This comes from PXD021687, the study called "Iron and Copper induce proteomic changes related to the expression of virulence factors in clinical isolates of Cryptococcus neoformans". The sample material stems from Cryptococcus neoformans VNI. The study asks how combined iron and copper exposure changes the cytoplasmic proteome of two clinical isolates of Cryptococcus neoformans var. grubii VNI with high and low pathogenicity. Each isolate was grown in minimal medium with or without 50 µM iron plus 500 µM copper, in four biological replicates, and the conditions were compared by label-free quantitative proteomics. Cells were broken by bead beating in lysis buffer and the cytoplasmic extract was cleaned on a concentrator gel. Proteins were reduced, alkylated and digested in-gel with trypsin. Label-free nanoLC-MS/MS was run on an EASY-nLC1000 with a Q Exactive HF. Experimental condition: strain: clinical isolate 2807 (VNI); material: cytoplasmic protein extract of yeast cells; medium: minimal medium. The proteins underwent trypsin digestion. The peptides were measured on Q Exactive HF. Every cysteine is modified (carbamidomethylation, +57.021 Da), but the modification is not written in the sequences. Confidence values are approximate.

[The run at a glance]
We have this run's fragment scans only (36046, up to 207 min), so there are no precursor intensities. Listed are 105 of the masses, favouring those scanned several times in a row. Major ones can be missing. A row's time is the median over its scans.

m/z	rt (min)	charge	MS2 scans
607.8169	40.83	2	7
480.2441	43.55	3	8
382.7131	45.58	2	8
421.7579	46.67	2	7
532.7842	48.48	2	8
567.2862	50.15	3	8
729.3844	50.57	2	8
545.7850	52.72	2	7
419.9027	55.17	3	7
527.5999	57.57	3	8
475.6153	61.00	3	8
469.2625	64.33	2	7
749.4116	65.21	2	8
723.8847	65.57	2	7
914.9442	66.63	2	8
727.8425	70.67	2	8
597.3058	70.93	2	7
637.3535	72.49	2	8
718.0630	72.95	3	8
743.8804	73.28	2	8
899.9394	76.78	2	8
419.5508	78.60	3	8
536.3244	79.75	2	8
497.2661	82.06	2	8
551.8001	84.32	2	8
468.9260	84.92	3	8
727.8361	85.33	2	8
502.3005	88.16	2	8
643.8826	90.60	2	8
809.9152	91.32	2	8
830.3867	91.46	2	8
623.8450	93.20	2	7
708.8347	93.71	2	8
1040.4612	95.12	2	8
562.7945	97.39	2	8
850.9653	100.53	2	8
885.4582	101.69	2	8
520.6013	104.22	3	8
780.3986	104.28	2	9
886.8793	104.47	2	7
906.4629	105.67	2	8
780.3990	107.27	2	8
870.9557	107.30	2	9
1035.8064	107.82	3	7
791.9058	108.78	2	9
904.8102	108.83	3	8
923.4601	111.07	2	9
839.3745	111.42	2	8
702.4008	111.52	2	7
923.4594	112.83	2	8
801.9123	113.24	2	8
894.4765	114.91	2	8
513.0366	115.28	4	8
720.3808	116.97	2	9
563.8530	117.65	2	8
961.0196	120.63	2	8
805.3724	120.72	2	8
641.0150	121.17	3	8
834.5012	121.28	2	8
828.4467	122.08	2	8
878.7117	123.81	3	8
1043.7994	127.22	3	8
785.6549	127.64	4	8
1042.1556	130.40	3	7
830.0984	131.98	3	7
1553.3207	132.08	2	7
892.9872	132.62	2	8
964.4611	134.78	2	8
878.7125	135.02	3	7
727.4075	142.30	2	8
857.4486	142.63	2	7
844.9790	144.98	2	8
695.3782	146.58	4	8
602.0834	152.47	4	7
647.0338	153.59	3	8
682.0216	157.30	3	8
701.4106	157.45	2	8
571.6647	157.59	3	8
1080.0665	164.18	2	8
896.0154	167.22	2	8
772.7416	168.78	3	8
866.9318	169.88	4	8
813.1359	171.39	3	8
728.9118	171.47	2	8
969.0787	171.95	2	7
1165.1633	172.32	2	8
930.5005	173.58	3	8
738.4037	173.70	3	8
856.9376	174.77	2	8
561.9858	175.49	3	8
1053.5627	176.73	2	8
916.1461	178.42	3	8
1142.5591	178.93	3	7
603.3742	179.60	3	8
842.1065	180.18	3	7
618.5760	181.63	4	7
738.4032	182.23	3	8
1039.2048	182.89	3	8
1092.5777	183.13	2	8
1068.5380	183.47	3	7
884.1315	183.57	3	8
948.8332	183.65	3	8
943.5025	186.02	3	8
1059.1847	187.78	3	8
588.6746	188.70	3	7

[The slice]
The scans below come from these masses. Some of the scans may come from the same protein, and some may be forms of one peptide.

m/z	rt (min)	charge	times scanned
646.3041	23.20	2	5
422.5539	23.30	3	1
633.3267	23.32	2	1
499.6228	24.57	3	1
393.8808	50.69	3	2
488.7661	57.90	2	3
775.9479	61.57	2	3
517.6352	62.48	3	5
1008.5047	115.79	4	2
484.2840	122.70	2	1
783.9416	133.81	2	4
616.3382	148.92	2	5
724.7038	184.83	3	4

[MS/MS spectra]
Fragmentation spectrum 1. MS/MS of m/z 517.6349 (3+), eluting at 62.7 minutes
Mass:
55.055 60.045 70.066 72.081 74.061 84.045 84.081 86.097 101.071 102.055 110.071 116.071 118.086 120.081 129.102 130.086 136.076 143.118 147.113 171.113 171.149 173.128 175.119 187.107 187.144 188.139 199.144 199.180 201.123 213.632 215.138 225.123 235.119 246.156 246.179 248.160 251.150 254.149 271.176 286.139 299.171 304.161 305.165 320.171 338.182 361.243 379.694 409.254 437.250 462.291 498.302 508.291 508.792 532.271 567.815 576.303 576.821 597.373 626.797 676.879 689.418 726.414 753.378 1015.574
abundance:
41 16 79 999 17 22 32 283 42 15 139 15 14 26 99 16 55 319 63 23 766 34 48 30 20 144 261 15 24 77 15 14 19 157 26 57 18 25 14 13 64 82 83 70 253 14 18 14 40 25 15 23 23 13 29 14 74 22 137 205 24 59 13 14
Peptide candidates: {"VVSIHPSAAGGITITK": "firm, 99%"}
From: Large subunit ribosomal protein L28e (CNAG_04068, J9VHC1)
Peak labels:
- y1, 147.113
- y1++, 74.061
- y2, 248.160
- y3, 361.243
- y4, 462.291
- y7, 689.418
- y11, 1015.574
- y11++, 508.291
- y12++, 576.821
- y14++, 676.879
- y15++, 726.414
- b2, 199.144
- y1-H2O, 129.102
- y1-NH3, 130.086
- y2-NH3++, 116.071
- y12-H2O++, 567.815
- a2, 171.149
- int. GI-CO, 143.118
- int. GI, 171.113
- int. SI-CO, 173.128
- int. VS, 187.107
- int. IT-CO, 187.144
- int. SI, 201.123
- int. IT, 215.138
- int. HP, 235.119
- int. IH, 251.150
- int. AGGI, 299.171
- int. SIH-H2O, 320.171
- int. SIH, 338.182
- int. VSIH, 437.250
- imm. S, 60.045
- imm. P, 70.066
- imm. V, 72.081
- imm. K-NH3, 84.081
- imm. L/I, 86.097
- imm. H, 110.071
- y11++ isotope, 508.792

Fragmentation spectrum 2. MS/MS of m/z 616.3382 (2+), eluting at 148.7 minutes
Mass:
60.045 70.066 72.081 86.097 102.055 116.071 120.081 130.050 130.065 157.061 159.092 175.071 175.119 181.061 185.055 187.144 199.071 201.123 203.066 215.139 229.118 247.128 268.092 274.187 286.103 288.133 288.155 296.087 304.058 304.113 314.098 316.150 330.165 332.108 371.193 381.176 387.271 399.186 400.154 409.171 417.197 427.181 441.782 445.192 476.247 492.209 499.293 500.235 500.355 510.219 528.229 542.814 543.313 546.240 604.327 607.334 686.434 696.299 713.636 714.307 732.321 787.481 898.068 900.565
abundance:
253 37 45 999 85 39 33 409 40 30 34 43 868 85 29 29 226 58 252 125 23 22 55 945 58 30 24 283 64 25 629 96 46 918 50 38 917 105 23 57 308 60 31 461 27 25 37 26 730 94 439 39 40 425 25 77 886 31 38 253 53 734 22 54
Peptide candidates: {"[Acetyl]-SSDLTWLLVR": "firm, 99%"}
From: Large subunit ribosomal protein L28e (CNAG_04068, J9VHC1)
Peak labels:
- y1, 175.119
- y2, 274.187
- y3, 387.271
- y4, 500.355
- y5, 686.434
- y6, 787.481
- y7, 900.565
- b1, 130.050
- b3, 332.108
- b4, 445.192
- b5, 546.240
- b6, 732.321
- y7-H2O++, 441.782
- y8-H2O++, 499.293
- y9-H2O++, 542.814
- b2-H2O, 199.071
- b3-H2O, 314.098
- b4-H2O, 427.181
- b5-H2O, 528.229
- b6-H2O, 714.307
- a1, 102.055
- a3, 304.113
- a4, 417.197
- precursor-H2O++, 607.334
- int. SD-CO, 175.071
- int. SD-H2O, 185.055
- int. LT-CO, 187.144
- int. DL-CO, 201.123
- int. SD, 203.066
- int. LT, 215.139
- int. DL, 229.118
- int. TW, 288.133
- int. SDL, 316.150
- int. DLT, 330.165
- imm. S, 60.045
- imm. V, 72.081
- imm. L/I, 86.097
- imm. W, 159.092
- y9-H2O++ isotope, 543.313

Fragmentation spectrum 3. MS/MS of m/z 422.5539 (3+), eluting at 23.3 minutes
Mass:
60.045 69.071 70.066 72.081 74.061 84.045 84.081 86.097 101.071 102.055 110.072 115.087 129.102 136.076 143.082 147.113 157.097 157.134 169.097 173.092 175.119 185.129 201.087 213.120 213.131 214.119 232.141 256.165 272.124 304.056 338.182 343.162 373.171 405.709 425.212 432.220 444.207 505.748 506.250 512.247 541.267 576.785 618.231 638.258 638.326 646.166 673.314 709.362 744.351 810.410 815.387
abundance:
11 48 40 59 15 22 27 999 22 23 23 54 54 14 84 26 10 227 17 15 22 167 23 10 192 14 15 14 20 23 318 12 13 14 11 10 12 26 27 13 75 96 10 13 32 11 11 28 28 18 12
Peptide candidates: {"IAAAETAGKDYR": "firm, 99%"}
From: Large subunit ribosomal protein L28e (CNAG_04068, J9VHC1)
Peak labels:
- y1, 175.119
- y2, 338.182
- y5, 638.326
- y6, 709.362
- y7, 810.410
- y7++, 405.709
- y9++, 505.748
- y10++, 541.267
- y11++, 576.785
- b2, 185.129
- b3, 256.165
- a2, 157.134
- int. AA-CO, 115.087
- int. AA, 143.082
- int. TA, 173.092
- int. AE, 201.087
- int. AAA, 214.119
- int. AAE, 272.124
- int. AAAE, 343.162
- int. AAET, 373.171
- imm. T, 74.061
- imm. E-H2O, 84.045
- imm. K-NH3, 84.081
- imm. L/I, 86.097
- imm. E, 102.055
- imm. Y, 136.076
- y9++ isotope, 506.250

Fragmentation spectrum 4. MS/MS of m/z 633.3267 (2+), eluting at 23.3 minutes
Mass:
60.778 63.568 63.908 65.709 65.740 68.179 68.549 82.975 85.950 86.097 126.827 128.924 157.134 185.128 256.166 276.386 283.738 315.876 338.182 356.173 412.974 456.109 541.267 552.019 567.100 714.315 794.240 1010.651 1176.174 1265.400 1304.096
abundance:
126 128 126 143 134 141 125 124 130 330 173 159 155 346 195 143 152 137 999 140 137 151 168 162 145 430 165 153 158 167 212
Same neutral mass as scan 3, at another charge and at about the same time. Recurring here: scan 3's b2, b3, y2 and y10++.
Peptide candidates: {"IAAAETAGKDYR": "good, 90%"}
From: Large subunit ribosomal protein L28e (CNAG_04068, J9VHC1)
Peak labels:
- y2, 338.182
- y10++, 541.267
- b2, 185.128
- b3, 256.166
- a2, 157.134
- imm. L/I, 86.097

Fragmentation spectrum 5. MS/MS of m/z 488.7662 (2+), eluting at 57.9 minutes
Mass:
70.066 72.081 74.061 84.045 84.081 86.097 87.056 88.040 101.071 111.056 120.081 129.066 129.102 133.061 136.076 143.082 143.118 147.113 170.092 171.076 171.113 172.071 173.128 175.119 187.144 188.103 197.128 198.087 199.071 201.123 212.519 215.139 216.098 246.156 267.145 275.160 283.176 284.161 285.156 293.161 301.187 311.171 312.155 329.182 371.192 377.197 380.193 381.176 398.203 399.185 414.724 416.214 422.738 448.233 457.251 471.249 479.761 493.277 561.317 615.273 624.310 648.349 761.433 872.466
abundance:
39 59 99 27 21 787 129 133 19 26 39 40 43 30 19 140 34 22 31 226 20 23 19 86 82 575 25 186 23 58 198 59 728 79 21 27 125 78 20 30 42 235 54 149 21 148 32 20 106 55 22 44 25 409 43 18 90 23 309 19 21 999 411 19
Peptide candidates: {"NTLSLAMAR": "firm, 99%"}
From: Proteasome subunit beta (CNAG_03816, J9VG16)
Peak labels:
- y1, 175.119
- y2, 246.156
- y3, 377.197
- y4, 448.233
- y5, 561.317
- y6, 648.349
- y7, 761.433
- b2, 216.098
- b3, 329.182
- b4, 416.214
- y8-H2O++, 422.738
- b2-H2O, 198.087
- b2-NH3, 199.071
- b3-H2O, 311.171
- b3-NH3, 312.155
- b4-H2O, 398.203
- b4-NH3, 399.185
- a1, 87.056
- a2, 188.103
- a3, 301.187
- precursor-H2O++, 479.761
- int. LS-CO, 173.128
- int. TL-CO, 187.144
- int. TL-H2O, 197.128
- int. LS, 201.123
- int. TL, 215.139
- imm. T, 74.061
- imm. L/I, 86.097

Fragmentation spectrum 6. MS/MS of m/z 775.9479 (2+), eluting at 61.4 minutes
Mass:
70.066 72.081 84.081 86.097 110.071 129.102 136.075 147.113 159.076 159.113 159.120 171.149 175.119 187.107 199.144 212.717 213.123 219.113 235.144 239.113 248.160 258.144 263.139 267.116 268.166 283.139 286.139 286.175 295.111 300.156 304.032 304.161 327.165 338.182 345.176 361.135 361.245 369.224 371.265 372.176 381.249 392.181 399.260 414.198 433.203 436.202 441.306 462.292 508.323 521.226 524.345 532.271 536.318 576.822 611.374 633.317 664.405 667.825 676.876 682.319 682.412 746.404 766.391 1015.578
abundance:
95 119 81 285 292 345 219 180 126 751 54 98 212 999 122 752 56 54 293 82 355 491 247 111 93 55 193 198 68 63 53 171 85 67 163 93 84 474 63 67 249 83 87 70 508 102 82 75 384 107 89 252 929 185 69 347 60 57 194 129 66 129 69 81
Same neutral mass as scan 1, at another charge. Recurring here: that scan's b2, y1, y2, y3, y4, y11, y12++ and y14++.
Peptide candidates: {"VVSIHPSAAGGITITK": "firm, 99%"}
From: Large subunit ribosomal protein L28e (CNAG_04068, J9VHC1)
Peak labels:
- y1, 147.113
- y2, 248.160
- y3, 361.245
- y4, 462.292
- y11, 1015.578
- y12++, 576.822
- y14++, 676.876
- b2, 199.144
- b3, 286.175
- b4, 399.260
- b5, 536.318
- y1-H2O, 129.102
- b3-H2O, 268.166
- b4-H2O, 381.249
- a2, 171.149
- a4, 371.265
- a5, 508.323
- int. PSAA, 327.165
- int. SIH, 338.182
- imm. P, 70.066
- imm. V, 72.081
- imm. K-NH3, 84.081
- imm. L/I, 86.097
- imm. H, 110.071
Likely also present: SVASSDQELTVEER, 2+, precursor 775.37. Ions: y1 175.119, b2 187.107, b3 258.144, y2 304.161, b4 345.176, y3 433.203, y4 532.271, y5 633.317, y6 746.404

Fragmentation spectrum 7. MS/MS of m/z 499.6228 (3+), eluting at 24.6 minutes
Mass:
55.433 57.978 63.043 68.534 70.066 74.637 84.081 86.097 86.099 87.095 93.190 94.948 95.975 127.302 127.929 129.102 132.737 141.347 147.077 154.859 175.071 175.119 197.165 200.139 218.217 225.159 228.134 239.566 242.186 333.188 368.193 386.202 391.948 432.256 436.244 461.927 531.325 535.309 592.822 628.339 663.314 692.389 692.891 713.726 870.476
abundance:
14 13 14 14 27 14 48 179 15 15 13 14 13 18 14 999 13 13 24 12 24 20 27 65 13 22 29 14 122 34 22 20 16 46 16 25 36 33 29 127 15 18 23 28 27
Peptide candidates: {"IKADAKPNQVVSAR": "firm, 99%"}
From: Large subunit ribosomal protein L28e (CNAG_04068, J9VHC1)
Peak labels:
- y1, 175.119
- y3, 333.188
- y4, 432.256
- y5, 531.325
- y8, 870.476
- y10++, 535.309
- y11++, 592.822
- y12++, 628.339
- y13++, 692.389
- y13+++, 461.927
- b2, 242.186
- b2-NH3, 225.159
- int. KADA, 386.202
- imm. P, 70.066
- imm. K-NH3, 84.081
- imm. L/I, 86.097
- y13++ isotope, 692.891

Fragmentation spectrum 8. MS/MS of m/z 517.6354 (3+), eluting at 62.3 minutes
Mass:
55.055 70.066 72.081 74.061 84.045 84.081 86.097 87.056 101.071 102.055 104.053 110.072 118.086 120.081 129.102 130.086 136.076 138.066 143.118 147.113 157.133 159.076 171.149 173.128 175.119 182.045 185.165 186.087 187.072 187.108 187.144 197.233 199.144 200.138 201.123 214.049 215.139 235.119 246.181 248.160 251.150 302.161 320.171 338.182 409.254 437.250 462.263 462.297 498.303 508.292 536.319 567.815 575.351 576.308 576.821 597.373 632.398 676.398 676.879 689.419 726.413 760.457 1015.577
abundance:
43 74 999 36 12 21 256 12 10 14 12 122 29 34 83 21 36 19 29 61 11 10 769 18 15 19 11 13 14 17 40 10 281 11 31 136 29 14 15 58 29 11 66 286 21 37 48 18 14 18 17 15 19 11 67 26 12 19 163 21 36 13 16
Same precursor as scan 1 and at about the same time. Recurring here: that scan's y2, y4, y7, y11, y11++, y12++, y14++ and y15++.
Peptide candidates: {"VVSIHPSAAGGITITK": "firm, 99%"}
From: Large subunit ribosomal protein L28e (CNAG_04068, J9VHC1)
Peak labels:
- y1, 147.113
- y1++, 74.061
- y2, 248.160
- y4, 462.297
- y6, 632.398
- y7, 689.419
- y8, 760.457
- y11, 1015.577
- y11++, 508.292
- y12++, 576.821
- y14++, 676.879
- y15++, 726.413
- b2, 199.144
- b5, 536.319
- y1-H2O, 129.102
- y1-NH3, 130.086
- y12-H2O++, 567.815
- a2, 171.149
- int. SA, 159.076
- int. SI-CO, 173.128
- int. AGG, 186.087
- int. VS, 187.108
- int. IT-CO, 187.144
- int. SI, 201.123
- int. IT, 215.139
- int. HP, 235.119
- int. IH, 251.150
- int. SIH-H2O, 320.171
- int. SIH, 338.182
- int. VSIH, 437.250
- imm. P, 70.066
- imm. V, 72.081
- imm. K-NH3, 84.081
- imm. L/I, 86.097
- imm. H, 110.072

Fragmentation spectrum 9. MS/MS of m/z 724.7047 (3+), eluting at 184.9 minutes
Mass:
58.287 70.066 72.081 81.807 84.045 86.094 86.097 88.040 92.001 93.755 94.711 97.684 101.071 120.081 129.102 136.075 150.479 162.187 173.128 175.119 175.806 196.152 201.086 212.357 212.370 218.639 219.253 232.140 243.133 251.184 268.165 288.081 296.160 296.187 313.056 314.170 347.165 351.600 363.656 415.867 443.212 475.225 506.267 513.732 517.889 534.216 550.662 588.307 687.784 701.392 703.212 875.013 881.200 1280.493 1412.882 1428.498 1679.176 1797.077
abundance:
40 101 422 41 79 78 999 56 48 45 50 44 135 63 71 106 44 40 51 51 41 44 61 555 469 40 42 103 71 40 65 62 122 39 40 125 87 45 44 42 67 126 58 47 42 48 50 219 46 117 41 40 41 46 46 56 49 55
Peptide candidates: {"[Acetyl]-ASIESYVDHTVQVILQDGR": "firm, 99%"}
From: LSM2-LSM8 complex subunit LSM8 (LSM8, J9VF25)
Peak labels:
- y1, 175.119
- y2, 232.140
- y3, 347.165
- y4, 475.225
- y5, 588.307
- y6, 701.392
- b2, 201.086
- b3, 314.170
- b4, 443.212
- b3-H2O, 296.160
- b9-H2O++, 513.732
- int. IE, 243.133
- imm. V, 72.081
- imm. E-H2O, 84.045
- imm. L/I, 86.097
- imm. D, 88.040
- imm. Q, 101.071
- imm. Y, 136.075

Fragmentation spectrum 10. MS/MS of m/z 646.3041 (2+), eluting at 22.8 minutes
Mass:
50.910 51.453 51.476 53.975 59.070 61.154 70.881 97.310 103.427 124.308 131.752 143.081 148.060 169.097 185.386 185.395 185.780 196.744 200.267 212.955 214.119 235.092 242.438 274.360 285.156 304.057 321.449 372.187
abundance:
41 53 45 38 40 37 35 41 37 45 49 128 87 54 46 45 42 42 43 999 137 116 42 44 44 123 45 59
Peptide candidates: {"AAAASAEVKEESE": "firm, 99%"}
From: Large subunit ribosomal protein L28e (CNAG_04068, J9VHC1)
Peak labels:
- y1, 148.060
- y2, 235.092
- b2, 143.081
- b3, 214.119
- b4, 285.156
- b5, 372.187

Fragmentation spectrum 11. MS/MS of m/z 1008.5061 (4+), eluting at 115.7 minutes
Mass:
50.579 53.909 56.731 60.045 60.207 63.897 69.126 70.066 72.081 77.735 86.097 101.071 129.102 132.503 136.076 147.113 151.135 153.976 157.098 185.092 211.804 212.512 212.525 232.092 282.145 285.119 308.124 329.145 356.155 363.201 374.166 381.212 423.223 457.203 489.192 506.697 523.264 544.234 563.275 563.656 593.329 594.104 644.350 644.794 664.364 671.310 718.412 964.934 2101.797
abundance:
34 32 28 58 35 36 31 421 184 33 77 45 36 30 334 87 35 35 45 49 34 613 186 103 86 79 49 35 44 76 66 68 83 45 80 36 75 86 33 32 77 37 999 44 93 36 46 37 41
Peptide candidates: {"SGSAADTQAIADVVHQHAQVYTSVYGSPPSVATAAGLFEK": "tentative, 60%"}
From: Proteasome subunit beta (CNAG_03816, J9VG16), if the peptide is right
Peak labels:
- y1, 147.113
- y3, 423.223
- y5, 593.329
- y6, 664.364
- y13++, 644.350
- b3, 232.092
- b5, 374.166
- b6, 489.192
- y1-H2O, 129.102
- b4-H2O, 285.119
- b5-H2O, 356.155
- a1, 60.045
- int. SP-CO, 157.098
- int. SP, 185.092
- int. SPP, 282.145
- int. YGS, 308.124
- int. PPSV, 381.212
- imm. P, 70.066
- imm. V, 72.081
- imm. L/I, 86.097
- imm. Q, 101.071
- imm. Y, 136.076

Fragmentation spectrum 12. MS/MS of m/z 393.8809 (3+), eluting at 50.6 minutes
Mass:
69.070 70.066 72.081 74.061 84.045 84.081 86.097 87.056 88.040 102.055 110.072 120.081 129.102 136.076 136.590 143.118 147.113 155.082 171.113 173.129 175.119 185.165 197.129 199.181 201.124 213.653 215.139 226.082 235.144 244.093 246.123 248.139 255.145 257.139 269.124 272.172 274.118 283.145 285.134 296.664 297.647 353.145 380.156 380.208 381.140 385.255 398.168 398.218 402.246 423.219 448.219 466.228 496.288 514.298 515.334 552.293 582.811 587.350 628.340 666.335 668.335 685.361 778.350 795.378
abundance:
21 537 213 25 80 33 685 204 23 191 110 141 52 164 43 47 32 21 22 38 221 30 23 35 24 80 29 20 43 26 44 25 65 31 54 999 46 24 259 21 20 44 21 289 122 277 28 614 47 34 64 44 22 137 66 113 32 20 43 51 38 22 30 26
Peptide candidates: {"HFIPGNELPR": "firm, 99%"}
From: Proteasome subunit beta (CNAG_03816, J9VG16)
Peak labels:
- y1, 175.119
- y2, 272.172
- y2++, 136.590
- y3, 385.255
- y4, 514.298
- y5, 628.340
- y6, 685.361
- b2, 285.134
- b3, 398.218
- b4++, 248.139
- b5, 552.293
- b6, 666.335
- b7, 795.378
- y2-NH3, 255.145
- y4-H2O, 496.288
- y6-NH3, 668.335
- b3-H2O, 380.208
- b7-NH3, 778.350
- a2, 257.139
- int. PG, 155.082
- int. NE-H2O, 226.082
- int. NE, 244.093
- int. PGN, 269.124
- int. PGNE, 398.168
- imm. P, 70.066
- imm. E-H2O, 84.045
- imm. L/I, 86.097
- imm. N, 87.056
- imm. E, 102.055
- imm. H, 110.072
- imm. F, 120.081

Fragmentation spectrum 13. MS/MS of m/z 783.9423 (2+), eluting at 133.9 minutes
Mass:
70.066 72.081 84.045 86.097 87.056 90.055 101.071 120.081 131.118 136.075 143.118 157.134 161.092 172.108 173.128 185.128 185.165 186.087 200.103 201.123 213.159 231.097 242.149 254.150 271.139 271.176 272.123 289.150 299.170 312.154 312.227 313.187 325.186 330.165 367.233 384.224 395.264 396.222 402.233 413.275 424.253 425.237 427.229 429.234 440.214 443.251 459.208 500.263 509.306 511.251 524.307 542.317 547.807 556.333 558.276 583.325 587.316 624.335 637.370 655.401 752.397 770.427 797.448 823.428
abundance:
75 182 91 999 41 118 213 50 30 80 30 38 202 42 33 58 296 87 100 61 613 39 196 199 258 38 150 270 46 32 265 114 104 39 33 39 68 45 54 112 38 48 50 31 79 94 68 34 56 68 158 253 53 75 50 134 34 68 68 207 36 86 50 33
Peptide candidates: no peptide assigned

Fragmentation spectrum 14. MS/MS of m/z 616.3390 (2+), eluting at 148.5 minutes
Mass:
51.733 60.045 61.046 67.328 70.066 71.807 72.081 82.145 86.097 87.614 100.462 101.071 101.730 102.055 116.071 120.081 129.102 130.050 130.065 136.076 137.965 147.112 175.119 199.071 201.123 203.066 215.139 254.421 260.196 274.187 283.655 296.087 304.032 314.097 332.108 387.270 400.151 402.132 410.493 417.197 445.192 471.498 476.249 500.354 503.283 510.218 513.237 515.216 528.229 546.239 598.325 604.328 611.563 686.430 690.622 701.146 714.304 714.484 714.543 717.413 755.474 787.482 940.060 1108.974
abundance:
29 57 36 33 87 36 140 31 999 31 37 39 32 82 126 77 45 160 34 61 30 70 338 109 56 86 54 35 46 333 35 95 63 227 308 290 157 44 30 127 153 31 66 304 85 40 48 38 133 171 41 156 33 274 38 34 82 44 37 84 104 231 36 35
The same precursor as scan 2 and at about the same time. The peaks in common include scan 2's b4, b5, y1, y2, y3, y4, y5 and y6.
Peptide candidates: {"[Acetyl]-SSDLTWLLVR": "firm, 99%"}
From: Large subunit ribosomal protein L28e (CNAG_04068, J9VHC1)
Peak labels:
- y1, 175.119
- y2, 274.187
- y3, 387.270
- y4, 500.354
- y5, 686.430
- y6, 787.482
- b1, 130.050
- b3, 332.108
- b4, 445.192
- b5, 546.239
- b2-H2O, 199.071
- b3-H2O, 314.097
- b5-H2O, 528.229
- b6-H2O, 714.304
- a1, 102.055
- a4, 417.197
- int. SD, 203.066
- int. LT, 215.139
- imm. S, 60.045
- imm. V, 72.081
- imm. L/I, 86.097

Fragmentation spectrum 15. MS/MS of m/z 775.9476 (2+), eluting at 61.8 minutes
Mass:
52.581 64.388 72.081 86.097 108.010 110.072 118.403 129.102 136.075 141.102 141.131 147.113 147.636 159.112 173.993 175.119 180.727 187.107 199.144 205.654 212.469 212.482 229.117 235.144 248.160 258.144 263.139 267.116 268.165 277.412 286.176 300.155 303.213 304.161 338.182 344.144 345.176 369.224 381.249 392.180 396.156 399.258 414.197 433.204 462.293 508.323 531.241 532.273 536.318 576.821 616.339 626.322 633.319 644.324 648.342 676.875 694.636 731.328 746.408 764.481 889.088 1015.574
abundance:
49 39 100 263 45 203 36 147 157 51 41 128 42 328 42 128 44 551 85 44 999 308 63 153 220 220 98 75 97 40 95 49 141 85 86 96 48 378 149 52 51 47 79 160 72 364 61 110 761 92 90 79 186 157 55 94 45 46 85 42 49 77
Same precursor as scan 6 and at about the same time. The peaks in common include that scan's b4, b5, y1, y2, y4, y11, y12++ and y14++.
Peptide candidates: {"VVSIHPSAAGGITITK": "good, 90%"}
From: Large subunit ribosomal protein L28e (CNAG_04068, J9VHC1)
Peak labels:
- y1, 147.113
- y2, 248.160
- y4, 462.293
- y11, 1015.574
- y12++, 576.821
- y14++, 676.875
- b2, 199.144
- b3, 286.176
- b4, 399.258
- b5, 536.318
- y1-H2O, 129.102
- b3-H2O, 268.165
- b4-H2O, 381.249
- a5, 508.323
- int. SIH, 338.182
- imm. V, 72.081
- imm. L/I, 86.097
- imm. H, 110.072
Likely also present: SVASSDQELTVEER, 2+, precursor 775.37. Ions: y1 175.119, b2 187.107, b3 258.144, y2 304.161, b4 345.176, y3 433.204, y4 532.273, y5 633.319, y6 746.408

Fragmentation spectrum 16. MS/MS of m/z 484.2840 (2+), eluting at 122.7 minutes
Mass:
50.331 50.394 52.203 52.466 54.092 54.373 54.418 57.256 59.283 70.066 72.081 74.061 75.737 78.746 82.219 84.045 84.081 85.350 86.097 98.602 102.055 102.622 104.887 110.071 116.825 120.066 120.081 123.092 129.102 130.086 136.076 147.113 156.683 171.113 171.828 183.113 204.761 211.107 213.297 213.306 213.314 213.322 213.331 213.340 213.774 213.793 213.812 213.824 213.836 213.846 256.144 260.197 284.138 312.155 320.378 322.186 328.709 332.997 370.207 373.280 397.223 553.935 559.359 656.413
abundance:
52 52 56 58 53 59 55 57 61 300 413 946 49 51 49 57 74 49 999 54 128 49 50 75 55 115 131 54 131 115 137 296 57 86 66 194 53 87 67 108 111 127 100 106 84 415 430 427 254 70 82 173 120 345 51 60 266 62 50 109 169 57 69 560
Peptide candidates: unidentified

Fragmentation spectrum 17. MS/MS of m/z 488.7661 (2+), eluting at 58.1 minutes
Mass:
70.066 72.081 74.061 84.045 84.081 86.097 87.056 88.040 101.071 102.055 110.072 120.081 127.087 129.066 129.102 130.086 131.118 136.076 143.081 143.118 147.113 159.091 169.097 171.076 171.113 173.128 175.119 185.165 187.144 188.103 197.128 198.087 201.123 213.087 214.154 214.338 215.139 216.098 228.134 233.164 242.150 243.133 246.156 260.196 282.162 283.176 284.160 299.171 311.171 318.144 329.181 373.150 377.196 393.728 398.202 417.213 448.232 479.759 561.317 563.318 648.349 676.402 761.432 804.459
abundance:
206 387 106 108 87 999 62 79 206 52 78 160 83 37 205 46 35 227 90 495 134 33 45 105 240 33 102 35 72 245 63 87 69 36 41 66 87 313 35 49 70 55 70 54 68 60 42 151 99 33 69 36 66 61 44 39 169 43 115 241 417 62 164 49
The same precursor as scan 5 and at about the same time. Shared peaks include that scan's b3, y1, y2, y3, y4, y5, y6 and y7.
Peptide candidates: {"NTLSLAMAR": "firm, 99%"}
From: Proteasome subunit beta (CNAG_03816, J9VG16)
Peak labels:
- y1, 175.119
- y2, 246.156
- y3, 377.196
- y4, 448.232
- y5, 561.317
- y6, 648.349
- y7, 761.432
- b2, 216.098
- b3, 329.181
- b2-H2O, 198.087
- b3-H2O, 311.171
- b4-H2O, 398.202
- a1, 87.056
- a2, 188.103
- precursor-H2O++, 479.759
- imm. T, 74.061
- imm. L/I, 86.097

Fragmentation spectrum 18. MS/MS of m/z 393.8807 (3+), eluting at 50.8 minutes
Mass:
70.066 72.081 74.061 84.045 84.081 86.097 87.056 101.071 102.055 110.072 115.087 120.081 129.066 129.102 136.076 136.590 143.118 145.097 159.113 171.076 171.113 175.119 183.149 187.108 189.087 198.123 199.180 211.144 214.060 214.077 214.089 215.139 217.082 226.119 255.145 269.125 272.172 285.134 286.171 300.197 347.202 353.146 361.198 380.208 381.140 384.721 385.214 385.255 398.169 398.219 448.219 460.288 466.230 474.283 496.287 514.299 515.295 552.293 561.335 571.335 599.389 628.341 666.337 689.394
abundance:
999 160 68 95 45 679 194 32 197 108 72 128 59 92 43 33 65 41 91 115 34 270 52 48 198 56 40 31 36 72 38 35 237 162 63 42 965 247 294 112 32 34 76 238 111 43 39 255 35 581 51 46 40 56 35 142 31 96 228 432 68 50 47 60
The same precursor as scan 12 and at about the same time. Recurring here: scan 12's b5, b6, y1, y2, y2++, y3, y4 and y5.
Peptide candidates: {"HFIPGNELPR": "firm, 99%"}
From: Proteasome subunit beta (CNAG_03816, J9VG16)
Peak labels:
- y1, 175.119
- y2, 272.172
- y2++, 136.590
- y3, 385.255
- y4, 514.299
- y5, 628.341
- b2, 285.134
- b3, 398.219
- b5, 552.293
- b6, 666.337
- y2-NH3, 255.145
- y4-H2O, 496.287
- b3-H2O, 380.208
- int. IP-CO, 183.149
- int. IP, 211.144
- int. PGN, 269.125
- int. PGNE, 398.169
- imm. P, 70.066
- imm. E-H2O, 84.045
- imm. L/I, 86.097
- imm. N, 87.056
- imm. E, 102.055
- imm. H, 110.072
- imm. F, 120.081

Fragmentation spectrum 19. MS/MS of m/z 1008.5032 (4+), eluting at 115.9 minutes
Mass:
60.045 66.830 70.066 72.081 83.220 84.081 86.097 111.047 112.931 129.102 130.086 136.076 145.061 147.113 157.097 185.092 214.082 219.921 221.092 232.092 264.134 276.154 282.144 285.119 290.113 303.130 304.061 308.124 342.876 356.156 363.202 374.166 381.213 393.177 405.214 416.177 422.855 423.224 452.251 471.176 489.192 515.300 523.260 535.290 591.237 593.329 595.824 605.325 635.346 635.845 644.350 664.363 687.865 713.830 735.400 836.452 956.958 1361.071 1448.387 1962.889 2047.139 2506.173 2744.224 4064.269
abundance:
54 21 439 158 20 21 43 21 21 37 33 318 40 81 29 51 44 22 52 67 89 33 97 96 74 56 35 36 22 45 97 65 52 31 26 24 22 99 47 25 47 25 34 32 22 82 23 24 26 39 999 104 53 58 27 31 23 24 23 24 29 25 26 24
Peptide candidates: {"SGSAADTQAIADVVHQHAQVYTSVYGSPPSVATAAGLFEK": "good, 90%"}
From: Proteasome subunit beta (CNAG_03816, J9VG16)
Peak labels:
- y1, 147.113
- y2, 276.154
- y3, 423.224
- y5, 593.329
- y6, 664.363
- y7, 735.400
- y8, 836.452
- y12++, 595.824
- y13++, 644.350
- y14++, 687.865
- b2, 145.061
- b3, 232.092
- b4, 303.130
- b5, 374.166
- b6, 489.192
- y1-H2O, 129.102
- y1-NH3, 130.086
- y3-H2O, 405.214
- y13-H2O++, 635.346
- b3-H2O, 214.082
- b4-H2O, 285.119
- b5-H2O, 356.156
- a1, 60.045
- int. SP-CO, 157.097
- int. SP, 185.092
- int. YG, 221.092
- int. SPP-H2O, 264.134
- int. SPP, 282.144
- int. YGS-H2O, 290.113
- int. YGS, 308.124
- int. PPSV, 381.213
- int. ADTQ, 416.177
- int. PPSVA, 452.251
- imm. P, 70.066
- imm. V, 72.081
- imm. K-NH3, 84.081
- imm. L/I, 86.097
- imm. Y, 136.076
- y13-H2O++ isotope, 635.845

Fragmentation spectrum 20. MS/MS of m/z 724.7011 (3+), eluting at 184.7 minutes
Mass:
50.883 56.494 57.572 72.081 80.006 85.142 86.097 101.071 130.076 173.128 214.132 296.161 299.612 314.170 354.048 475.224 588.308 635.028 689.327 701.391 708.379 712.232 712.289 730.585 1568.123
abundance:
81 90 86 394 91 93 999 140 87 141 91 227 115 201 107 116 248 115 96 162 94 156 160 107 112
The same precursor as scan 9 and at about the same time. The peaks in common include scan 9's b3, y4, y5 and y6.
Peptide candidates: {"[Acetyl]-ASIESYVDHTVQVILQDGR": "tentative, 60%"}
From: LSM2-LSM8 complex subunit LSM8 (LSM8, J9VF25), if the peptide is right
Peak labels:
- y4, 475.224
- y5, 588.308
- y6, 701.391
- b3, 314.170
- y2-H2O, 214.132
- b3-H2O, 296.161
- imm. V, 72.081
- imm. L/I, 86.097
- imm. Q, 101.071

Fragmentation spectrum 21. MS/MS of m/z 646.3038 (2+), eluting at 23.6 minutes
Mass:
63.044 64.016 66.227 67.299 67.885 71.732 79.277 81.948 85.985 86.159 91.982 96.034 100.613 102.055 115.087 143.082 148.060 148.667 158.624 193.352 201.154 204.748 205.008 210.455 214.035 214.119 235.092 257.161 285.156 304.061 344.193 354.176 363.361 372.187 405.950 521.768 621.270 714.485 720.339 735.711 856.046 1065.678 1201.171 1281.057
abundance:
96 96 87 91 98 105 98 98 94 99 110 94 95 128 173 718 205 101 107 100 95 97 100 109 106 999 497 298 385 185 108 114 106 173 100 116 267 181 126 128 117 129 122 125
The same precursor as scan 10. The peaks in common include that scan's b2, b3, b4, b5, y1 and y2.
Peptide candidates: {"AAAASAEVKEESE": "firm, 99%"}
From: Large subunit ribosomal protein L28e (CNAG_04068, J9VHC1)
Peak labels:
- y1, 148.060
- y2, 235.092
- y5, 621.270
- y6, 720.339
- b2, 143.082
- b3, 214.119
- b4, 285.156
- b5, 372.187
- b5-H2O, 354.176
- a2, 115.087
- a4, 257.161
- a5, 344.193
- imm. E, 102.055

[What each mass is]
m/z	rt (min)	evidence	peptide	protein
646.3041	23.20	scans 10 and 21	AAAASAEVKEESE	Large subunit ribosomal protein L28e (J9VHC1)
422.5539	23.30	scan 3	IAAAETAGKDYR	Large subunit ribosomal protein L28e (J9VHC1)
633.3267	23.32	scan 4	IAAAETAGKDYR	Large subunit ribosomal protein L28e (J9VHC1)
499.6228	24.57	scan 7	IKADAKPNQVVSAR	Large subunit ribosomal protein L28e (J9VHC1)
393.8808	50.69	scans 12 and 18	HFIPGNELPR	Proteasome subunit beta (J9VG16)
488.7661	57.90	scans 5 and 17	NTLSLAMAR	Proteasome subunit beta (J9VG16)
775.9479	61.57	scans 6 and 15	VVSIHPSAAGGITITK	Large subunit ribosomal protein L28e (J9VHC1)
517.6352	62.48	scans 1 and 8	VVSIHPSAAGGITITK	Large subunit ribosomal protein L28e (J9VHC1)
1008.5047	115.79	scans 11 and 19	SGSAADTQAIADVVHQHAQVYTSVYGSPPSVATAAGLFEK	Proteasome subunit beta (J9VG16)
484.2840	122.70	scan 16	unknown	-
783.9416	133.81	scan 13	unknown	-
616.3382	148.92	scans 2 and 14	[Acetyl]-SSDLTWLLVR	Large subunit ribosomal protein L28e (J9VHC1)
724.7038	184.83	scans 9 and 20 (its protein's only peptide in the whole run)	[Acetyl]-ASIESYVDHTVQVILQDGR	LSM8 (rests on one peptide)

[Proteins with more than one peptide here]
- Scans 1, 2, 3, 4, 6, 7, 8, 10, 14, 15 and 21: 5 peptides of Large subunit ribosomal protein L28e (CNAG_04068, J9VHC1). These scans cover residues 2-11, 49-78, 95-106 and 144-156 of its 156 residues.
- Scans 5, 12, 17, 18 and 19: 3 peptides of Proteasome subunit beta (CNAG_03816, J9VG16). These scans cover residues 66-105, 178-186 and 207-216 of its 236 residues. Scan 11 may belong here too.